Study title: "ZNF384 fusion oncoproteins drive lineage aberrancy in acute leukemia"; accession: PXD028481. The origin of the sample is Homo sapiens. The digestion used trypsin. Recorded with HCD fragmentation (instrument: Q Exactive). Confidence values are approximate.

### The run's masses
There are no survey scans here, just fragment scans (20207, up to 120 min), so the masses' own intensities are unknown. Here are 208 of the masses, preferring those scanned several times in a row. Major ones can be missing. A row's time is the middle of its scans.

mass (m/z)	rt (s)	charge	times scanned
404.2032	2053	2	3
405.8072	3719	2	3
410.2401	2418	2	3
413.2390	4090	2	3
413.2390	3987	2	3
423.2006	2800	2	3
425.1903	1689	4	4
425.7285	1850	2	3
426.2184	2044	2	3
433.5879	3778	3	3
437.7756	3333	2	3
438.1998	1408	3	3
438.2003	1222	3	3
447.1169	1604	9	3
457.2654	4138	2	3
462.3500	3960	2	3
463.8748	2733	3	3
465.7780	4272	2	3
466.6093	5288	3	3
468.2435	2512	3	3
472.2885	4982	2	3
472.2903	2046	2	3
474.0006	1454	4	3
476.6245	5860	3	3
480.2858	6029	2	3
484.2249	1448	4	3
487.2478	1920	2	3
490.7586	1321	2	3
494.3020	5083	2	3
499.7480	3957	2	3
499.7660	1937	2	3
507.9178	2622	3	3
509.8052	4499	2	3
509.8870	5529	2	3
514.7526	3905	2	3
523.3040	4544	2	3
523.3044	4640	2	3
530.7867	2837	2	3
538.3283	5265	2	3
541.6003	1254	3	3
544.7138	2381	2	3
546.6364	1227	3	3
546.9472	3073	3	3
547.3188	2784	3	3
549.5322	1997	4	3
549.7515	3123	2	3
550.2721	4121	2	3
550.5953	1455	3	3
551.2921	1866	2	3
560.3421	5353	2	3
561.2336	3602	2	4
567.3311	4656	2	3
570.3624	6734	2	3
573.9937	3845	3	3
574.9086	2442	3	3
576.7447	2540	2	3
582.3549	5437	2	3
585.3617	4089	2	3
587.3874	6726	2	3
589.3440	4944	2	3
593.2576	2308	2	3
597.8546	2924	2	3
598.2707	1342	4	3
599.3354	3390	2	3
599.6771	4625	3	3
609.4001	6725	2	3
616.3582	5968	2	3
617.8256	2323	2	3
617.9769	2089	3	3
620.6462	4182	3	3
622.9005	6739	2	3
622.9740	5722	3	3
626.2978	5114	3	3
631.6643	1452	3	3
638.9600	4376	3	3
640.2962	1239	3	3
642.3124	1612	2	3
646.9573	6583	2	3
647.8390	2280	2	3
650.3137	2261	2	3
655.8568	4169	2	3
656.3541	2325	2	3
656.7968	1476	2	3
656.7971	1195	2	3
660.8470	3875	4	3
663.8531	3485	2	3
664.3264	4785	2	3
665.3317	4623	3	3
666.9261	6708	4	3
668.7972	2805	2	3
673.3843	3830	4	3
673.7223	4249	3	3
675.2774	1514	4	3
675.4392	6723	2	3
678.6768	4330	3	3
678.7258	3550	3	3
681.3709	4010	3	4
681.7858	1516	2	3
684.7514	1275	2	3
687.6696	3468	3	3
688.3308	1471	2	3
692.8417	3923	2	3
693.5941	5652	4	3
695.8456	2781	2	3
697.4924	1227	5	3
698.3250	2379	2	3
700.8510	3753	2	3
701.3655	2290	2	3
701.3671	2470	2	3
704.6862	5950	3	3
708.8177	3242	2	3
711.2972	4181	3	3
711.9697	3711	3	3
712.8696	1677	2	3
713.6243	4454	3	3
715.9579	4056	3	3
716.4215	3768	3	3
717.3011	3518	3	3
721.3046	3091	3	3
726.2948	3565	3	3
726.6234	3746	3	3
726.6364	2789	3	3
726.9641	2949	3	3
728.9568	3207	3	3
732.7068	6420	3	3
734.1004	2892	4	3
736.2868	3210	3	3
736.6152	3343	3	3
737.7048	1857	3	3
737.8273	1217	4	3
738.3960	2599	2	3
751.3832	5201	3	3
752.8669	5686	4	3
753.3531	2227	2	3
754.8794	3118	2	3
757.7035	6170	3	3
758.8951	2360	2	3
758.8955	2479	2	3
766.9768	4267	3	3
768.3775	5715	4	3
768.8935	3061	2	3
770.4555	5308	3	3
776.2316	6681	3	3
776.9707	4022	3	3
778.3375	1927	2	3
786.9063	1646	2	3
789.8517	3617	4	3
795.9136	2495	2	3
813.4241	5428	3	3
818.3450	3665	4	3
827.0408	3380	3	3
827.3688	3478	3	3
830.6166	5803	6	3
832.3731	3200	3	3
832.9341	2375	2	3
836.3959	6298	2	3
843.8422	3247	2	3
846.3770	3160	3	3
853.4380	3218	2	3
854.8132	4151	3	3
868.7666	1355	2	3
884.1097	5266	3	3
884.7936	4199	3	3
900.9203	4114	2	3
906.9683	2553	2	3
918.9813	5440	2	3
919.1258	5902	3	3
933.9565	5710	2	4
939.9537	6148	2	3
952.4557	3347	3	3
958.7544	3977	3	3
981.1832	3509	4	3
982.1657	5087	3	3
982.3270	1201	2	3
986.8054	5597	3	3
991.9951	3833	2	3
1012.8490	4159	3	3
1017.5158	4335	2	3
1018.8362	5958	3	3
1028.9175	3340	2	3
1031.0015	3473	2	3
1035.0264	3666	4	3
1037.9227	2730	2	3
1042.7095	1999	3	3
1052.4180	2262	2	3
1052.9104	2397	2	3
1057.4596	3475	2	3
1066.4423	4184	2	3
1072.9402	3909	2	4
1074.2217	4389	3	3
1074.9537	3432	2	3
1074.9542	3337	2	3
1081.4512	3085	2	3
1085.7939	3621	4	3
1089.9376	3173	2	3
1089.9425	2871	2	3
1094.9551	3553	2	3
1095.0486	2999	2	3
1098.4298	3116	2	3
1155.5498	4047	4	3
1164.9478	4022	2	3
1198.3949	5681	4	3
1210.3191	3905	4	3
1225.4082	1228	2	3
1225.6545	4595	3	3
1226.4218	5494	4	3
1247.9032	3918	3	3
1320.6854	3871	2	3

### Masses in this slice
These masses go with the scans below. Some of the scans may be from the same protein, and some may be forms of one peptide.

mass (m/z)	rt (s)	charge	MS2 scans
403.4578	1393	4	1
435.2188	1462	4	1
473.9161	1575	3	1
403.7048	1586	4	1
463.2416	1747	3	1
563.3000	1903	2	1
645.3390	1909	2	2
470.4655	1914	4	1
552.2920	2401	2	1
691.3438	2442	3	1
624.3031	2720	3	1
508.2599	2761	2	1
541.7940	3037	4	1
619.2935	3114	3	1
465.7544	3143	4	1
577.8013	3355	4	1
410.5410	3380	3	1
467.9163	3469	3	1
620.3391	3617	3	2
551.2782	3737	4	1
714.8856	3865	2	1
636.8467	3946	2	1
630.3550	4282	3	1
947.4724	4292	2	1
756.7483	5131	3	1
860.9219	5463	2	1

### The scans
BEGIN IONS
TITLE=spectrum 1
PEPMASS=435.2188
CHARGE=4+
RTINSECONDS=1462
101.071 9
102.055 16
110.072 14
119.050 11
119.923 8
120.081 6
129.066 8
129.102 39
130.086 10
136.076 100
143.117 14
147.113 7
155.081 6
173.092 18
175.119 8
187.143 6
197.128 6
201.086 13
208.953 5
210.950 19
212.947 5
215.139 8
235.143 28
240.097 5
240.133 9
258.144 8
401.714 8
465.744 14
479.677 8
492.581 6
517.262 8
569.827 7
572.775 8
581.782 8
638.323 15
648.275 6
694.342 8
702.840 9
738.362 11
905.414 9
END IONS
Sequences that fit: {"YVAEIEKEKEENEK": "very high"}
Protein: Proteasome subunit alpha type-7 (PSMA7, O14818)
Annotated peaks: 147.113 = y1 | 648.275 = y5 | 905.414 = y7 | 517.262 = y8++ | 581.782 = y9++ | 638.323 = y10++ | 702.840 = y11++ | 738.362 = y12++ | 492.581 = y12+++ | 129.102 = y1-H2O | 130.086 = y1-NH3 | 258.144 = y2-H2O | 572.775 = y9-H2O++ | 694.342 = y11-NH3++ | 235.143 = a2 | 173.092 = internal AE-CO | 201.086 = internal AE | 102.055 = imm(E) | 136.076 = imm(Y)

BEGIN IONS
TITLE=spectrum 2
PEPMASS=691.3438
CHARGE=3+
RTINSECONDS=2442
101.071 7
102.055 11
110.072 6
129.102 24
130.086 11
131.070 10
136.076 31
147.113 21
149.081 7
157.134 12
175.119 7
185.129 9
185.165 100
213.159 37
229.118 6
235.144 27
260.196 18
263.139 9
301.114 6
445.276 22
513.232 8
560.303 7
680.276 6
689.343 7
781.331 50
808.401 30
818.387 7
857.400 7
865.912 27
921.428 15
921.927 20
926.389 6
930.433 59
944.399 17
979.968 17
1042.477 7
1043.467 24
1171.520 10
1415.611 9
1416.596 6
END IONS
Sequences that fit: {"IVEN[Deamidated]GQERVEVEEDGQLK": "very high"}
Protein: DnaJ homolog subfamily B member 6 (DNAJB6, O75190) (or a close relative)
Annotated peaks: 147.113 = y1 | 260.196 = y2 | 445.276 = y4 | 560.303 = y5 | 689.343 = y6 | 818.387 = y7 | 808.401 = y14++ | 865.912 = y15++ | 930.433 = y16++ | 979.968 = y17++ | 213.159 = b2 | 129.102 = y1-H2O | 130.086 = y1-NH3 | 857.400 = y15-NH3++ | 921.428 = y16-H2O++ | 921.927 = y16-NH3++ | 185.165 = a2 | 229.118 = internal VE | 301.114 = internal N[Deamidated]GQ | 101.071 = imm(Q) | 102.055 = imm(E)

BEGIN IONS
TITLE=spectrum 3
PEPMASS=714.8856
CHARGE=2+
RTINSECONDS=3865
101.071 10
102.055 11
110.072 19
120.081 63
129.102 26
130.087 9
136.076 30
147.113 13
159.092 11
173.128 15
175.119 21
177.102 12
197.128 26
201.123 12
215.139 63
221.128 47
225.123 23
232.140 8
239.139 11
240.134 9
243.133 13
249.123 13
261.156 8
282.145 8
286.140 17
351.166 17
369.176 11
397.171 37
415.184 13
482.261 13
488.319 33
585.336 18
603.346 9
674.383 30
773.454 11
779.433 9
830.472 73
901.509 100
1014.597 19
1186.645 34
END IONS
Sequences that fit: {"EIGDIAGVADVTIR": "very high"}
Protein: Transcription initiation factor IIB (GTF2B, Q00403)
Annotated peaks: 175.119 = y1 | 488.319 = y4 | 603.346 = y5 | 674.383 = y6 | 773.454 = y7 | 830.472 = y8 | 901.509 = y9 | 1014.597 = y10 | 1186.645 = y12 | 243.133 = b2 | 415.184 = b4 | 585.336 = y5-H2O | 225.123 = b2-H2O | 282.145 = b3-H2O | 397.171 = b4-H2O | 102.055 = a1 | 215.139 = a2 | 173.128 = internal VT-CO | 201.123 = internal VT | 286.140 = internal IGD

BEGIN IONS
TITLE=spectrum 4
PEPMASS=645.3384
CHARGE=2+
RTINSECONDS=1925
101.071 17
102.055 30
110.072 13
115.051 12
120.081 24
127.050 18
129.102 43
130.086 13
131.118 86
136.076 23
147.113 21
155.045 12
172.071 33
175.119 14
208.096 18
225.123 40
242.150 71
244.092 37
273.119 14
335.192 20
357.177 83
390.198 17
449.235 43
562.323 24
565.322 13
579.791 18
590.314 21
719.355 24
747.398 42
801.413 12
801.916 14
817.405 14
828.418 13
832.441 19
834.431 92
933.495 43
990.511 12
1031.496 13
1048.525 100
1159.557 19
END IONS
Sequences that fit: {"LQDVSGQLNSTK": "very high"}
Protein: Bromodomain-containing protein 2 (BRD2, P25440)
Annotated peaks: 147.113 = y1 | 335.192 = y3 | 449.235 = y4 | 562.323 = y5 | 747.398 = y7 | 834.431 = y8 | 933.495 = y9 | 1048.525 = y10 | 242.150 = b2 | 357.177 = b3 | 129.102 = y1-H2O | 130.086 = y1-NH3 | 817.405 = y8-NH3 | 1031.496 = y10-NH3 | 1159.557 = y11-NH3 | 579.791 = y11-H2O++ | 225.123 = b2-NH3 | 244.092 = internal QD | 273.119 = internal SGQ | 101.071 = imm(Q)
Apparently also in the isolation window: GNEGTLESINEK (2+), giving 172.071 = b2 | 390.198 = y3 | 590.314 = y5 | 719.355 = y6 | 832.441 = y7 | 990.511 = y9

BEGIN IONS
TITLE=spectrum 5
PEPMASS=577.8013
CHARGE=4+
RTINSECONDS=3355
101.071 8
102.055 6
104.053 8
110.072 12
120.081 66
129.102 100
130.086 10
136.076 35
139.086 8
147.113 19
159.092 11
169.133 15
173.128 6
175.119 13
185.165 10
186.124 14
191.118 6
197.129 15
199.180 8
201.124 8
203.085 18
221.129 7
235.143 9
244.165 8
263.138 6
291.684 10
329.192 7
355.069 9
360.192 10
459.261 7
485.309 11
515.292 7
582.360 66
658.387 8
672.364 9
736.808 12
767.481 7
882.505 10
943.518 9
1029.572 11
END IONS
Sequences that fit: {"MM[Oxidation]EN[Deamidated]GIKPVYVFDGKPPQLK": "low", "M[Oxidation]MEN[Deamidated]GIKPVYVFDGKPPQLK": "very low", "M[Oxidation]MENGIKPVYVFDGKPPQLK as its M+1 isotope": "very low"}
Protein: Flap endonuclease 1 (FEN1, P39748)
Annotated peaks for the first candidate: 147.113 = y1 | 485.309 = y4 | 582.360 = y5 | 291.684 = y5++ | 767.481 = y7 | 882.505 = y8 | 1029.572 = y9 | 515.292 = y9++ | 129.102 = y1-H2O | 130.086 = y1-NH3 | 169.133 = internal PV-CO | 186.124 = internal GK | 197.129 = internal PV | 235.143 = internal VY-CO | 263.138 = internal VY | 360.192 = internal PVY | 459.261 = internal PVYV | 101.071 = imm(Q) | 102.055 = imm(E) | 104.053 = imm(M) | 120.081 = imm(F) | 136.076 = imm(Y)

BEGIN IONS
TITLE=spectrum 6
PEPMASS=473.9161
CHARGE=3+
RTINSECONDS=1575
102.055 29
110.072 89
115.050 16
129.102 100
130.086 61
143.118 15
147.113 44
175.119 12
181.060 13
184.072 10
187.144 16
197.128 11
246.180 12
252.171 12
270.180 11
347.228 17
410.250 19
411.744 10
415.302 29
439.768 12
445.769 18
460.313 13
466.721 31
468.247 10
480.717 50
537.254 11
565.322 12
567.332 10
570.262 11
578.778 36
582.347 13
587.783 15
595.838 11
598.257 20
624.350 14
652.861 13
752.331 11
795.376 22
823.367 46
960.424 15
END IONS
Sequences that fit: {"ED[Dehydrated]SQRPGAHLTVK": "low", "E[Dehydrated]DSQRPGAHLTVK": "very low"}
Too few site-determining ions to place the modification firmly.
Protein: Heterogeneous nuclear ribonucleoprotein A1 (HNRNPA1, P09651) (or a close relative)
Annotated peaks for the first candidate: 147.113 = y1 | 246.180 = y2 | 347.228 = y3 | 460.313 = y4 | 411.744 = y8++ | 598.257 = b5 | 752.331 = b7 | 823.367 = b8 | 960.424 = b9 | 480.717 = b9++ | 537.254 = b10++ | 587.783 = b11++ | 129.102 = y1-H2O | 130.086 = y1-NH3 | 578.778 = b11-H2O++ | 102.055 = a1 | 570.262 = a5 | 795.376 = a8 | 110.072 = imm(H)

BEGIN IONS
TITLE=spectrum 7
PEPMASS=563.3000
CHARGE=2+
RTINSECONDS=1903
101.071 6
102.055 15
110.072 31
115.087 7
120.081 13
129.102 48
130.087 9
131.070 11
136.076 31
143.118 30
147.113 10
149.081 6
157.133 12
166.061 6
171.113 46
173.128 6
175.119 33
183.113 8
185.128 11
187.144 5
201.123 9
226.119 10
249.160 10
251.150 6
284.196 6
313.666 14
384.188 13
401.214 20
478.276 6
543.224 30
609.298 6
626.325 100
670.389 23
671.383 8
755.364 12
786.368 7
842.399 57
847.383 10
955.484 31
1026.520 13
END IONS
Sequences that fit: {"VALSEPQPER": "very high"}
Protein: Serrate RNA effector molecule homolog (SRRT, Q9BXP5)
Annotated peaks: 175.119 = y1 | 401.214 = y3 | 626.325 = y5 | 313.666 = y5++ | 755.364 = y6 | 842.399 = y7 | 955.484 = y8 | 1026.520 = y9 | 171.113 = b2 | 284.196 = b3 | 384.188 = y3-NH3 | 609.298 = y5-NH3 | 143.118 = a2 | 157.133 = internal AL-CO | 173.128 = internal LS-CO | 183.113 = internal LS-H2O | 185.128 = internal AL | 201.123 = internal LS | 226.119 = internal PQ | 101.071 = imm(Q) | 102.055 = imm(E)

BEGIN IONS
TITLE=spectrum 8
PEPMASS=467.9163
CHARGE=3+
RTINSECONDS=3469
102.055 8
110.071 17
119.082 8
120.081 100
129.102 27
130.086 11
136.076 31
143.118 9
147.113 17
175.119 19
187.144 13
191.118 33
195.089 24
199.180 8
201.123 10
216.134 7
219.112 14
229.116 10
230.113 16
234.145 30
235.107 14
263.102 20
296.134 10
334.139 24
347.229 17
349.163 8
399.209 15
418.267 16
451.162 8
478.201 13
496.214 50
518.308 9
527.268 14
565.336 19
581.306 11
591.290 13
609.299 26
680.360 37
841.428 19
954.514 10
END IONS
Sequences that fit: {"GHTAEILDFALSK": "very high"}
Protein: Angio-associated migratory cell protein (AAMP, Q13685)
Annotated peaks: 147.113 = y1 | 234.145 = y2 | 347.229 = y3 | 418.267 = y4 | 565.336 = y5 | 680.360 = y6 | 195.089 = b2 | 296.134 = b3 | 496.214 = b5 | 609.299 = b6 | 129.102 = y1-H2O | 130.086 = y1-NH3 | 216.134 = y2-H2O | 201.123 = y4-NH3++ | 349.163 = b4-H2O | 478.201 = b5-H2O | 591.290 = b6-H2O | 581.306 = a6 | 191.118 = internal FA-CO | 219.112 = internal FA | 229.116 = internal LD | 235.107 = internal DF-CO | 263.102 = internal DF | 334.139 = internal DFA | 102.055 = imm(E) | 110.071 = imm(H) | 120.081 = imm(F)

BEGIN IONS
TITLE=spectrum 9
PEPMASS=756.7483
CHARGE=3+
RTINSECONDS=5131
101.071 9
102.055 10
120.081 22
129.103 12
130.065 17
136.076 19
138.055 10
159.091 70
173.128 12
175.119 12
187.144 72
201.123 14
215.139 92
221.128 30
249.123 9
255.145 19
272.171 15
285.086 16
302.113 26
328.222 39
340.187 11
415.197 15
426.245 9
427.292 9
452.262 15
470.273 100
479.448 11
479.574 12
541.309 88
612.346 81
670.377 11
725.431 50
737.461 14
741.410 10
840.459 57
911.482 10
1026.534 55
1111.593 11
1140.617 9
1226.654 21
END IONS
Sequences that fit: {"TLIVGGEASTLSIWDLAAPTPR": "very high"}
Protein: Transducin-like enhancer protein 1 (TLE1, Q04724) (or a close relative)
Annotated peaks: 175.119 = y1 | 272.171 = y2 | 470.273 = y4 | 541.309 = y5 | 612.346 = y6 | 725.431 = y7 | 840.459 = y8 | 1026.534 = y9 | 1226.654 = y11 | 215.139 = b2 | 328.222 = b3 | 427.292 = b4 | 670.377 = b7 | 741.410 = b8 | 255.145 = y2-NH3 | 452.262 = y4-H2O | 911.482 = b10-H2O | 1111.593 = b12-H2O | 187.144 = a2 | 173.128 = internal LS-CO | 201.123 = internal LS | 302.113 = internal WD | 415.197 = internal IWD | 102.055 = imm(E) | 159.091 = imm(W)

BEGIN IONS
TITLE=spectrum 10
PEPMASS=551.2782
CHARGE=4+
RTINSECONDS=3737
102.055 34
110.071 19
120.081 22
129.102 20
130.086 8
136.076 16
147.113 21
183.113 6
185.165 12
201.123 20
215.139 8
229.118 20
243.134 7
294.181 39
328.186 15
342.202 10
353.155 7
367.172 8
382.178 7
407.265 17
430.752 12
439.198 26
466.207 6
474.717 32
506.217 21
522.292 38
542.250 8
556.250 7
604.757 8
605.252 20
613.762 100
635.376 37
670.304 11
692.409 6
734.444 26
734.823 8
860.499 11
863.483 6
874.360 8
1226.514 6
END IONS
Sequences that fit: {"NTHATTHNAYDLEVIDIFK": "very high"}
Protein: Poly [ADP-ribose] polymerase 1 (PARP1, P09874)
Annotated peaks: 147.113 = y1 | 294.181 = y2 | 407.265 = y3 | 522.292 = y4 | 635.376 = y5 | 734.444 = y6 | 863.483 = y7 | 353.155 = b3 | 382.178 = b7++ | 439.198 = b8++ | 474.717 = b9++ | 556.250 = b10++ | 1226.514 = b11 | 613.762 = b11++ | 670.304 = b12++ | 734.823 = b13++ | 129.102 = y1-H2O | 130.086 = y1-NH3 | 466.207 = b9-NH3++ | 604.757 = b11-H2O++ | 605.252 = b11-NH3++ | 201.123 = internal DL-CO | 215.139 = internal LE-CO | 229.118 = internal DL | 243.134 = internal LE | 328.186 = internal VID | 342.202 = internal LEV | 102.055 = imm(E) | 110.071 = imm(H) | 120.081 = imm(F) | 136.076 = imm(Y)

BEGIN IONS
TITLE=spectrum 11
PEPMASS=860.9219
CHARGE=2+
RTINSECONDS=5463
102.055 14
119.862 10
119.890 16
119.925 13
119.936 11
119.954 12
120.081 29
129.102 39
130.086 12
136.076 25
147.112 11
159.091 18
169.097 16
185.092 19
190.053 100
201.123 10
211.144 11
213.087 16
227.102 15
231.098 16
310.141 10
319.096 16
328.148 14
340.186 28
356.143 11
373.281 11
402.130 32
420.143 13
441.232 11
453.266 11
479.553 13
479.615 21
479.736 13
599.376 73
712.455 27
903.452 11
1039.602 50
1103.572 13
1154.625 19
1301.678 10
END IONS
Sequences that fit: {"[Acetyl]-M[Oxidation]ETFDPTELPELLK": "very high"}
Protein: DNA primase small subunit (PRIM1, P49642)
Annotated peaks: 147.112 = y1 | 373.281 = y3 | 599.376 = y5 | 712.455 = y6 | 1039.602 = y9 | 1154.625 = y10 | 190.053 = b1 | 319.096 = b2 | 420.143 = b3 | 129.102 = y1-H2O | 130.086 = y1-NH3 | 356.143 = b3-CH4SO | 402.130 = b3-H2O | 185.092 = internal DP-CO | 211.144 = internal LP | 213.087 = internal DP | 227.102 = internal PE | 231.098 = internal ET | 310.141 = internal PTE-H2O | 328.148 = internal PTE | 340.186 = internal ELP | 441.232 = internal PTEL | 102.055 = imm(E) | 120.081 = imm(F)

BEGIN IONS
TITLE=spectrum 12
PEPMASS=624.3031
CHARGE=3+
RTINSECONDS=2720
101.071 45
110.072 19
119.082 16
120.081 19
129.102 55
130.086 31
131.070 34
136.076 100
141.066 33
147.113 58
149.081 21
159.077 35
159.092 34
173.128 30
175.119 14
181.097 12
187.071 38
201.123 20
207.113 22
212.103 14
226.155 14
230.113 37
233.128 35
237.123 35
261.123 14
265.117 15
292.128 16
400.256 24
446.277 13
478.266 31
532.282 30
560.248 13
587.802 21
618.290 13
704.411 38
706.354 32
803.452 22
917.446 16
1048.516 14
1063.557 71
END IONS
Sequences that fit: {"ADTQTYQPYNKDWIK": "high"}
Protein: Enhancer of rudimentary homolog (ERH, P84090)
Annotated peaks: 147.113 = y1 | 446.277 = y3 | 1063.557 = y8 | 532.282 = y8++ | 187.071 = b2 | 129.102 = y1-H2O | 130.086 = y1-NH3 | 587.802 = y9-NH3++ | 159.077 = a2 | 212.103 = internal TQ-H2O | 230.113 = internal TQ | 233.128 = internal PY-CO | 237.123 = internal TY-CO | 261.123 = internal PY | 265.117 = internal TY | 292.128 = internal YQ | 618.290 = internal PYNKD | 101.071 = imm(Q) | 136.076 = imm(Y) | 159.092 = imm(W)

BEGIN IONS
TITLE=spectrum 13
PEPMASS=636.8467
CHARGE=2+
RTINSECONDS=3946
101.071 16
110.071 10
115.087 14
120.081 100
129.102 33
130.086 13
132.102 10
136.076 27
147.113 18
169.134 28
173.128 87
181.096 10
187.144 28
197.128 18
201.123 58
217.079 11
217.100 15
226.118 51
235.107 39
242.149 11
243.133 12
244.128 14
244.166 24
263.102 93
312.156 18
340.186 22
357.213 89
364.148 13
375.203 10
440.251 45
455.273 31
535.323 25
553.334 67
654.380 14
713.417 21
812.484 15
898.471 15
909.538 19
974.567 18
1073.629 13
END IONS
Sequences that fit: {"FDTPVDKLPQL": "very high"}
Protein: Transcription initiation factor IIB (GTF2B, Q00403)
Annotated peaks: 132.102 = y1 | 357.213 = y3 | 713.417 = y6 | 812.484 = y7 | 909.538 = y8 | 455.273 = y8++ | 263.102 = b2 | 364.148 = b3 | 242.149 = y2-H2O | 243.133 = y2-NH3 | 340.186 = y3-NH3 | 898.471 = b8-H2O | 235.107 = a2 | 169.134 = internal PV-CO | 197.128 = internal PV | 226.118 = internal PQ | 244.128 = internal DK | 312.156 = internal PVD | 440.251 = internal PVDK | 553.334 = internal PVDKL | 101.071 = imm(Q) | 120.081 = imm(F)

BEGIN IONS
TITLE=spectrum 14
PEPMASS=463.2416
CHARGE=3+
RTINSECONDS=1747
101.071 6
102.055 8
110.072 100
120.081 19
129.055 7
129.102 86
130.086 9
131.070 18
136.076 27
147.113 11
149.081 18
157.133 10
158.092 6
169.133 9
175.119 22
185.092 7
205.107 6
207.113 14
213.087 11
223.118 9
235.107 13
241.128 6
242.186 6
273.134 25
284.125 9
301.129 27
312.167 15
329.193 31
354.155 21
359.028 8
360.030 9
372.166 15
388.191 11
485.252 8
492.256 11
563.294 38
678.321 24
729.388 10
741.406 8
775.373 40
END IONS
Sequences that fit: {"HYALKPDAYPGR": "very high"}
Protein: Homeobox protein Hox-C9 (HOXC9, P31274)
Annotated peaks: 175.119 = y1 | 329.193 = y3 | 492.256 = y4 | 563.294 = y5 | 678.321 = y6 | 775.373 = y7 | 388.191 = y7++ | 301.129 = b2 | 372.166 = b3 | 485.252 = b4 | 158.092 = y1-NH3 | 312.167 = y3-NH3 | 354.155 = b3-H2O | 273.134 = a2 | 185.092 = internal PD-CO | 207.113 = internal YA-CO | 213.087 = internal PD | 235.107 = internal YA | 242.186 = internal LK | 284.125 = internal PDA | 110.072 = imm(H) | 136.076 = imm(Y)

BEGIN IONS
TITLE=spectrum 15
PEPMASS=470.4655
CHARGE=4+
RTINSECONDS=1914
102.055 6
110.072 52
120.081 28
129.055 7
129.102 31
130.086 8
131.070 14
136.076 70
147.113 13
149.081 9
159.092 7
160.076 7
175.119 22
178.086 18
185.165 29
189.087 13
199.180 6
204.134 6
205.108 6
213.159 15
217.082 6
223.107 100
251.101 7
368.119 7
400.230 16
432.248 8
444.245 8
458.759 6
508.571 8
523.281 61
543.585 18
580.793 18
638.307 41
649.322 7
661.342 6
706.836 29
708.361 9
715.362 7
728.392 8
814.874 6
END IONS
Sequences that fit: {"SYSEHDDERVNFPQR": "very high"}
Protein: Nuclear RNA export factor 1 (NXF1, Q9UBU9)
Annotated peaks: 175.119 = y1 | 400.230 = y3 | 661.342 = y5 | 458.759 = y7++ | 523.281 = y8++ | 580.793 = y9++ | 638.307 = y10++ | 706.836 = y11++ | 814.874 = y13++ | 543.585 = y13+++ | 251.101 = b2 | 223.107 = a2 | 189.087 = internal SE-CO | 217.082 = internal SE | 368.119 = internal HDD | 102.055 = imm(E) | 110.072 = imm(H) | 120.081 = imm(F) | 136.076 = imm(Y)

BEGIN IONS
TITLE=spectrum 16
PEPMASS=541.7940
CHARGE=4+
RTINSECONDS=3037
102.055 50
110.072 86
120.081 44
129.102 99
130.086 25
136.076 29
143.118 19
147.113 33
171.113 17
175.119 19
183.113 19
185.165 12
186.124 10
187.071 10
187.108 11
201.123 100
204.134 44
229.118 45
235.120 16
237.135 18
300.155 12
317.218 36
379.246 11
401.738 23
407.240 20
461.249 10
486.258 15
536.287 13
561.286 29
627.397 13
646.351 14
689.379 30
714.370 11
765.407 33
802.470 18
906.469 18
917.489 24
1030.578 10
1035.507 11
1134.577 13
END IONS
Sequences that fit: {"VEGIVHPTTAEIDLKEDIGK": "very high"}
Protein: Core histone macro-H2A.2 (MACROH2A2, Q9P0M6)
Annotated peaks: 147.113 = y1 | 204.134 = y2 | 317.218 = y3 | 561.286 = y5 | 689.379 = y6 | 802.470 = y7 | 401.738 = y7++ | 917.489 = y8 | 1030.578 = y9 | 765.407 = y14++ | 229.118 = b2 | 1134.577 = b11 | 129.102 = y1-H2O | 130.086 = y1-NH3 | 186.124 = y2-H2O | 187.108 = y2-NH3 | 201.123 = a2 | 143.118 = internal GI-CO | 171.113 = internal GI | 187.071 = internal EG | 235.120 = internal HP | 237.135 = internal VH | 300.155 = internal EGI | 407.240 = internal GIVH | 486.258 = internal DLKE | 102.055 = imm(E) | 110.072 = imm(H)

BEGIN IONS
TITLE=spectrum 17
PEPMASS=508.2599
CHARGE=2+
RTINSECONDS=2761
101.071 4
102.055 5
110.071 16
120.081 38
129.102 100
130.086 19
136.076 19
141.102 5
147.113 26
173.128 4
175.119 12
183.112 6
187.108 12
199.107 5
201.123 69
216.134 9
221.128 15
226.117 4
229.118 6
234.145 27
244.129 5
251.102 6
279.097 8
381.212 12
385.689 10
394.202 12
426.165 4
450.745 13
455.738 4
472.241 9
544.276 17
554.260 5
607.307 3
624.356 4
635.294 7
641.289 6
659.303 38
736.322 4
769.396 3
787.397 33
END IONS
Sequences that fit: {"DLKDYFSK": "very high"}
Protein: Heterogeneous nuclear ribonucleoprotein D0 (HNRNPD, Q14103)
Annotated peaks: 147.113 = y1 | 234.145 = y2 | 381.212 = y3 | 544.276 = y4 | 659.303 = y5 | 787.397 = y6 | 394.202 = y6++ | 450.745 = y7++ | 229.118 = b2 | 472.241 = b4 | 129.102 = y1-H2O | 130.086 = y1-NH3 | 216.134 = y2-H2O | 641.289 = y5-H2O | 385.689 = y6-NH3++ | 201.123 = a2 | 244.129 = internal KD | 251.102 = internal DY-CO | 279.097 = internal DY | 426.165 = internal DYF | 554.260 = internal KDYF | 120.081 = imm(F) | 136.076 = imm(Y)

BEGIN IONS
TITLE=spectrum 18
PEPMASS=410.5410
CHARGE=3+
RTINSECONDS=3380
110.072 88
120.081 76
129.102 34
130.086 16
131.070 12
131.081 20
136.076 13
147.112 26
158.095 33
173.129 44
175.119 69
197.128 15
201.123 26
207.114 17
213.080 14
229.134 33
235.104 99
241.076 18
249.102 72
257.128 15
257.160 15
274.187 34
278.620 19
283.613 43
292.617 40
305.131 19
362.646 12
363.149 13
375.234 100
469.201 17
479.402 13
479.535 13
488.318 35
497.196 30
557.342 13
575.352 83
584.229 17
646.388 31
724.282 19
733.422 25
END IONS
Sequences that fit: {"EGYYATGLLSR": "high"}
Protein: CUB and sushi domain-containing protein 2 (CSMD2, Q7Z408)
Annotated peaks: 175.119 = y1 | 375.234 = y3 | 488.318 = y4 | 646.388 = y6 | 584.229 = b5 | 136.076 = imm(Y)

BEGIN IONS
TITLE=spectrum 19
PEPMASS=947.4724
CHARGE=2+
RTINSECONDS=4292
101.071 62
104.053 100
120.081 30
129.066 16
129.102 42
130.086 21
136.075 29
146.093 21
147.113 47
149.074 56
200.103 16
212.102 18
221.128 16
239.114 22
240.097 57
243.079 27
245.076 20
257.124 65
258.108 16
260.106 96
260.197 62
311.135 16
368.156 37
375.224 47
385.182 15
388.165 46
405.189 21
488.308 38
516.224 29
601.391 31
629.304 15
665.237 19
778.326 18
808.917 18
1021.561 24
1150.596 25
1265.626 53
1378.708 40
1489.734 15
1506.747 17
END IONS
Sequences that fit: {"MQQQLDEYQELLDIK": "very high"}
Protein: Prelamin-A/C (LMNA, P02545)
Annotated peaks: 147.113 = y1 | 260.197 = y2 | 375.224 = y3 | 488.308 = y4 | 601.391 = y5 | 1021.561 = y8 | 1150.596 = y9 | 1265.626 = y10 | 1378.708 = y11 | 260.106 = b2 | 388.165 = b3 | 516.224 = b4 | 629.304 = b5 | 129.102 = y1-H2O | 130.086 = y1-NH3 | 1489.734 = y12-NH3 | 808.917 = y13-H2O++ | 243.079 = b2-NH3 | 240.097 = internal QE-H2O | 245.076 = internal DE | 257.124 = internal QQ | 258.108 = internal QE | 385.182 = internal QQQ | 101.071 = imm(Q) | 104.053 = imm(M) | 136.075 = imm(Y)

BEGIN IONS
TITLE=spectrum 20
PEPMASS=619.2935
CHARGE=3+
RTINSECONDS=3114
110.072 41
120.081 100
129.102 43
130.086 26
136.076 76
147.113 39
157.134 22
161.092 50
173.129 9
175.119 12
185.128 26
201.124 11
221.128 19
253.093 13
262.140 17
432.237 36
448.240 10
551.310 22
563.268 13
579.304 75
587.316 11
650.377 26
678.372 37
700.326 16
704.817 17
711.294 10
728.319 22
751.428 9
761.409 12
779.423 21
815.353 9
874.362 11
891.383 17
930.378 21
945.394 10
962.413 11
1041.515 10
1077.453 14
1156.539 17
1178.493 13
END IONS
Sequences that fit: {"RGFAFVTFDDHDSVDK": "very high"}
Protein: Heterogeneous nuclear ribonucleoprotein A1 (HNRNPA1, P09651) (or a close relative)
Annotated peaks: 147.113 = y1 | 262.140 = y2 | 448.240 = y4 | 563.268 = y5 | 700.326 = y6 | 815.353 = y7 | 930.378 = y8 | 1077.453 = y9 | 1178.493 = y10 | 432.237 = b4 | 579.304 = b5 | 678.372 = b6 | 779.423 = b7 | 1041.515 = b9 | 1156.539 = b10 | 704.817 = b12++ | 129.102 = y1-H2O | 130.086 = y1-NH3 | 761.409 = b7-H2O | 551.310 = a5 | 650.377 = a6 | 751.428 = a7 | 173.129 = internal VT-CO | 201.124 = internal VT | 253.093 = internal DH | 110.072 = imm(H) | 120.081 = imm(F)

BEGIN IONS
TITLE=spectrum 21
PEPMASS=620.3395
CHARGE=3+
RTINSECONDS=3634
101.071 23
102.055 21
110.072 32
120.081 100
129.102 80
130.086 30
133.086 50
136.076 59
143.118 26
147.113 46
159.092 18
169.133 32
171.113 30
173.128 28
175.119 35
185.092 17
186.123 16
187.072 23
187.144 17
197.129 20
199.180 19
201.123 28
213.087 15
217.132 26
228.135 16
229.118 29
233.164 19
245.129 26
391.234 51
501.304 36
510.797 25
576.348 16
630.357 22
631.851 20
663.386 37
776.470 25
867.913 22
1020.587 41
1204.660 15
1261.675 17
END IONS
Sequences that fit: {"IGLGEGAGPSPFLSGKPFK": "very high"}
Protein: Zinc finger protein 629 (ZNF629, Q9UEG4)
Annotated peaks: 147.113 = y1 | 391.234 = y3 | 576.348 = y5 | 663.386 = y6 | 776.470 = y7 | 1020.587 = y9 | 510.797 = y9++ | 1204.660 = y11 | 1261.675 = y12 | 171.113 = b2 | 129.102 = y1-H2O | 130.086 = y1-NH3 | 143.118 = a2 | 228.135 = internal GLG | 630.357 = internal PFLSGK | 102.055 = imm(E) | 120.081 = imm(F)

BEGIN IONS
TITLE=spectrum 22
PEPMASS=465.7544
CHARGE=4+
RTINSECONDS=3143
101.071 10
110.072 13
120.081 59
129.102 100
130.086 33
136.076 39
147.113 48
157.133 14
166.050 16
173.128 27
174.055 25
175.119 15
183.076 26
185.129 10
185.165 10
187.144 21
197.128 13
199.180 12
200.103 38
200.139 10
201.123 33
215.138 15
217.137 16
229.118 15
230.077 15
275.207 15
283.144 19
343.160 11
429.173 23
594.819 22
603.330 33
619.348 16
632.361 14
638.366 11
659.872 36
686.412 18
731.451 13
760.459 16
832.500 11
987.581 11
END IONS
Sequences that fit: {"AQNDLIW[Dioxidation]NIKDELKK": "high"}
Protein: Poly [ADP-ribose] polymerase 1 (PARP1, P09874)
Annotated peaks: 147.113 = y1 | 275.207 = y2 | 632.361 = y5 | 760.459 = y6 | 987.581 = y8 | 603.330 = y9++ | 659.872 = y10++ | 200.103 = b2 | 429.173 = b4 | 129.102 = y1-H2O | 130.086 = y1-NH3 | 594.819 = y9-NH3++ | 183.076 = b2-NH3 | 343.160 = internal NDL | 101.071 = imm(Q)

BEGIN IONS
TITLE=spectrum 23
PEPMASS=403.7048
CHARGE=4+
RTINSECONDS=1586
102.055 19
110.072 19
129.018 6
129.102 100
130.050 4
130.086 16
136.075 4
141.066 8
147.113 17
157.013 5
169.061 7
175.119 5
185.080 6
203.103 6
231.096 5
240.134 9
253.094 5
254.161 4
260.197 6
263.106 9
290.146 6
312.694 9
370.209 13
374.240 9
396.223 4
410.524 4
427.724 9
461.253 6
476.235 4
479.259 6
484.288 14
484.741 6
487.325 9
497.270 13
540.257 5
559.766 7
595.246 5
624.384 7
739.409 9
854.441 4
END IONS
Sequences that fit: {"EGVKTENN[Deamidated]DHINLK": "very high"}
Protein: Small ubiquitin-related modifier 2 (SUMO2, P61956)
Annotated peaks: 147.113 = y1 | 260.197 = y2 | 374.240 = y3 | 487.325 = y4 | 624.384 = y5 | 312.694 = y5++ | 739.409 = y6 | 370.209 = y6++ | 854.441 = y7 | 427.724 = y7++ | 484.741 = y8++ | 129.102 = y1-H2O | 130.086 = y1-NH3 | 476.235 = y8-NH3++ | 540.257 = y9-H2O++ | 169.061 = b2-H2O | 396.223 = b4-H2O | 497.270 = b5-H2O | 102.055 = a1 | 203.103 = internal TE-CO | 231.096 = internal TE | 253.094 = internal DH | 110.072 = imm(H)

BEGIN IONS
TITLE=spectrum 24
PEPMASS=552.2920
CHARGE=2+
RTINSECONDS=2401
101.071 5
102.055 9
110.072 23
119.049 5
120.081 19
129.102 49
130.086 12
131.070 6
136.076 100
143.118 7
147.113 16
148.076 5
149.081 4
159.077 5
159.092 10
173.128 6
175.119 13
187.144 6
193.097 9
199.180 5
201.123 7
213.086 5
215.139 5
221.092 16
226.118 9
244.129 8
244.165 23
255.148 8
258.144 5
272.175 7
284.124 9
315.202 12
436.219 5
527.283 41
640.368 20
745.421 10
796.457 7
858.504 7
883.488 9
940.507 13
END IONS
Sequences that fit: {"YGSGVLPDAPK": "very high"}
Protein: RNA polymerase-associated protein RTF1 homolog (RTF1, Q92541)
Annotated peaks: 147.113 = y1 | 244.165 = y2 | 315.202 = y3 | 527.283 = y5 | 640.368 = y6 | 796.457 = y8 | 883.488 = y9 | 940.507 = y10 | 221.092 = b2 | 129.102 = y1-H2O | 130.086 = y1-NH3 | 193.097 = a2 | 213.086 = internal PD | 226.118 = internal SGV-H2O | 244.129 = internal SGV | 284.124 = internal PDA | 136.076 = imm(Y)

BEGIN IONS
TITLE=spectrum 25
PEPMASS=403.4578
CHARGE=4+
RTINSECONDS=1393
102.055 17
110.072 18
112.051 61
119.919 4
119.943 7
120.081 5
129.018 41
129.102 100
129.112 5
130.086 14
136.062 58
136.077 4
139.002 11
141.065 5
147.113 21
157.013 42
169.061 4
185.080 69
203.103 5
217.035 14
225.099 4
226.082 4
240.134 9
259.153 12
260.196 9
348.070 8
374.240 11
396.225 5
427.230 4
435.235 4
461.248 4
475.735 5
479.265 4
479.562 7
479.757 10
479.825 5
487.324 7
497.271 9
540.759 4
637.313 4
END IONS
Relative to scan 23, this peptide measures about 0.99 Da lighter. The peaks in common include that scan's y1, y2, y3 and y4. Moved by the same mass, divided by the ion's charge: that scan's y7++ to 427.230.
Sequences that fit: {"EGVKTENNDHINLK": "high"}
Protein: Small ubiquitin-related modifier 2 (SUMO2, P61956)
Annotated peaks: 147.113 = y1 | 260.196 = y2 | 374.240 = y3 | 487.324 = y4 | 427.230 = y7++ | 129.102 = y1-H2O | 130.086 = y1-NH3 | 475.735 = y8-NH3++ | 169.061 = b2-H2O | 396.225 = b4-H2O | 497.271 = b5-H2O | 102.055 = a1 | 110.072 = imm(H)

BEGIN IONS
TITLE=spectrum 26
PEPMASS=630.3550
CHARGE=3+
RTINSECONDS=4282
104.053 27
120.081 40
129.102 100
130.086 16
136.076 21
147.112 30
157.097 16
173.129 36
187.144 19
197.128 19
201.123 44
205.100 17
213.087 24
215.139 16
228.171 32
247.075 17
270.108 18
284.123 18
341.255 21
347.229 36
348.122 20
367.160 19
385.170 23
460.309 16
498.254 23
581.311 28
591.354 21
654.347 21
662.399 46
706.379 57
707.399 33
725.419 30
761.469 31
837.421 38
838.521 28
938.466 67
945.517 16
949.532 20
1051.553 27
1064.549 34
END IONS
Sequences that fit: {"VKIPEGTILTMDMLTVK": "very high"}
Protein: N-acetylneuraminate-9-phosphate synthase (NANS, Q9NR45)
Annotated peaks: 147.112 = y1 | 347.229 = y3 | 460.309 = y4 | 591.354 = y5 | 706.379 = y6 | 837.421 = y7 | 938.466 = y8 | 1051.553 = y9 | 228.171 = b2 | 341.255 = b3 | 725.419 = b7 | 129.102 = y1-H2O | 130.086 = y1-NH3 | 284.123 = internal PEG | 348.122 = internal TMD | 385.170 = internal PEGT | 498.254 = internal PEGTI | 104.053 = imm(M)

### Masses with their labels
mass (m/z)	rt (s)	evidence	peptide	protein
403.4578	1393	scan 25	EGVKTENNDHINLK	SUMO2
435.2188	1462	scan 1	YVAEIEKEKEENEK	PSMA7
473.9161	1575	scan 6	ED[Dehydrated]SQRPGAHLTVK (site uncertain)	HNRNPA1 (or a close relative)
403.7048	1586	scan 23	EGVKTENN[Deamidated]DHINLK	SUMO2
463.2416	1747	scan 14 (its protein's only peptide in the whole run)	HYALKPDAYPGR	HOXC9 (rests on one peptide)
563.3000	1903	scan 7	VALSEPQPER	SRRT
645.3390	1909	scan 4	LQDVSGQLNSTK	BRD2
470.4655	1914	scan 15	SYSEHDDERVNFPQR	NXF1
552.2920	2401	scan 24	YGSGVLPDAPK	RTF1
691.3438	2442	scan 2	IVEN[Deamidated]GQERVEVEEDGQLK	DNAJB6 (or a close relative)
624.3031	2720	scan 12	ADTQTYQPYNKDWIK	ERH
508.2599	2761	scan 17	DLKDYFSK	HNRNPD
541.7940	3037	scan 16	VEGIVHPTTAEIDLKEDIGK	MACROH2A2
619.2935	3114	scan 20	RGFAFVTFDDHDSVDK	HNRNPA1 (or a close relative)
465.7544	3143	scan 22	AQNDLIW[Dioxidation]NIKDELKK	PARP1
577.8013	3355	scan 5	MM[Oxidation]EN[Deamidated]GIKPVYVFDGKPPQLK (modification uncertain)	FEN1
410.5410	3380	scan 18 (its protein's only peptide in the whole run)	EGYYATGLLSR	CSMD2 (rests on one peptide)
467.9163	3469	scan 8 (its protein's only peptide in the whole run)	GHTAEILDFALSK	AAMP (rests on one peptide)
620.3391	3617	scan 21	IGLGEGAGPSPFLSGKPFK	ZNF629
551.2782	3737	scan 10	NTHATTHNAYDLEVIDIFK	PARP1
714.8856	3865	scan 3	EIGDIAGVADVTIR	GTF2B
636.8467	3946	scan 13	FDTPVDKLPQL	GTF2B
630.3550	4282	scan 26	VKIPEGTILTMDMLTVK	NANS
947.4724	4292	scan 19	MQQQLDEYQELLDIK	LMNA
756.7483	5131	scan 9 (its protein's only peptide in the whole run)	TLIVGGEASTLSIWDLAAPTPR	TLE1 (or a close relative) (rests on one peptide)
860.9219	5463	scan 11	[Acetyl]-M[Oxidation]ETFDPTELPELLK	PRIM1

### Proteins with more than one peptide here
- Scans 3 and 13: 2 peptides of Transcription initiation factor IIB (GTF2B, Q00403). These scans cover residues 273-286 and 306-316 of its 316 residues.
- Scans 6 and 20: 2 peptides of Heterogeneous nuclear ribonucleoprotein A1 (HNRNPA1, P09651). These scans cover residues 93-105 and 146-161 of its 372 residues. Each could also come from a close relative.
- Scans 10 and 22: 2 peptides of Poly [ADP-ribose] polymerase 1 (PARP1, P09874). These scans cover residues 240-254 and 820-838 of its 1014 residues.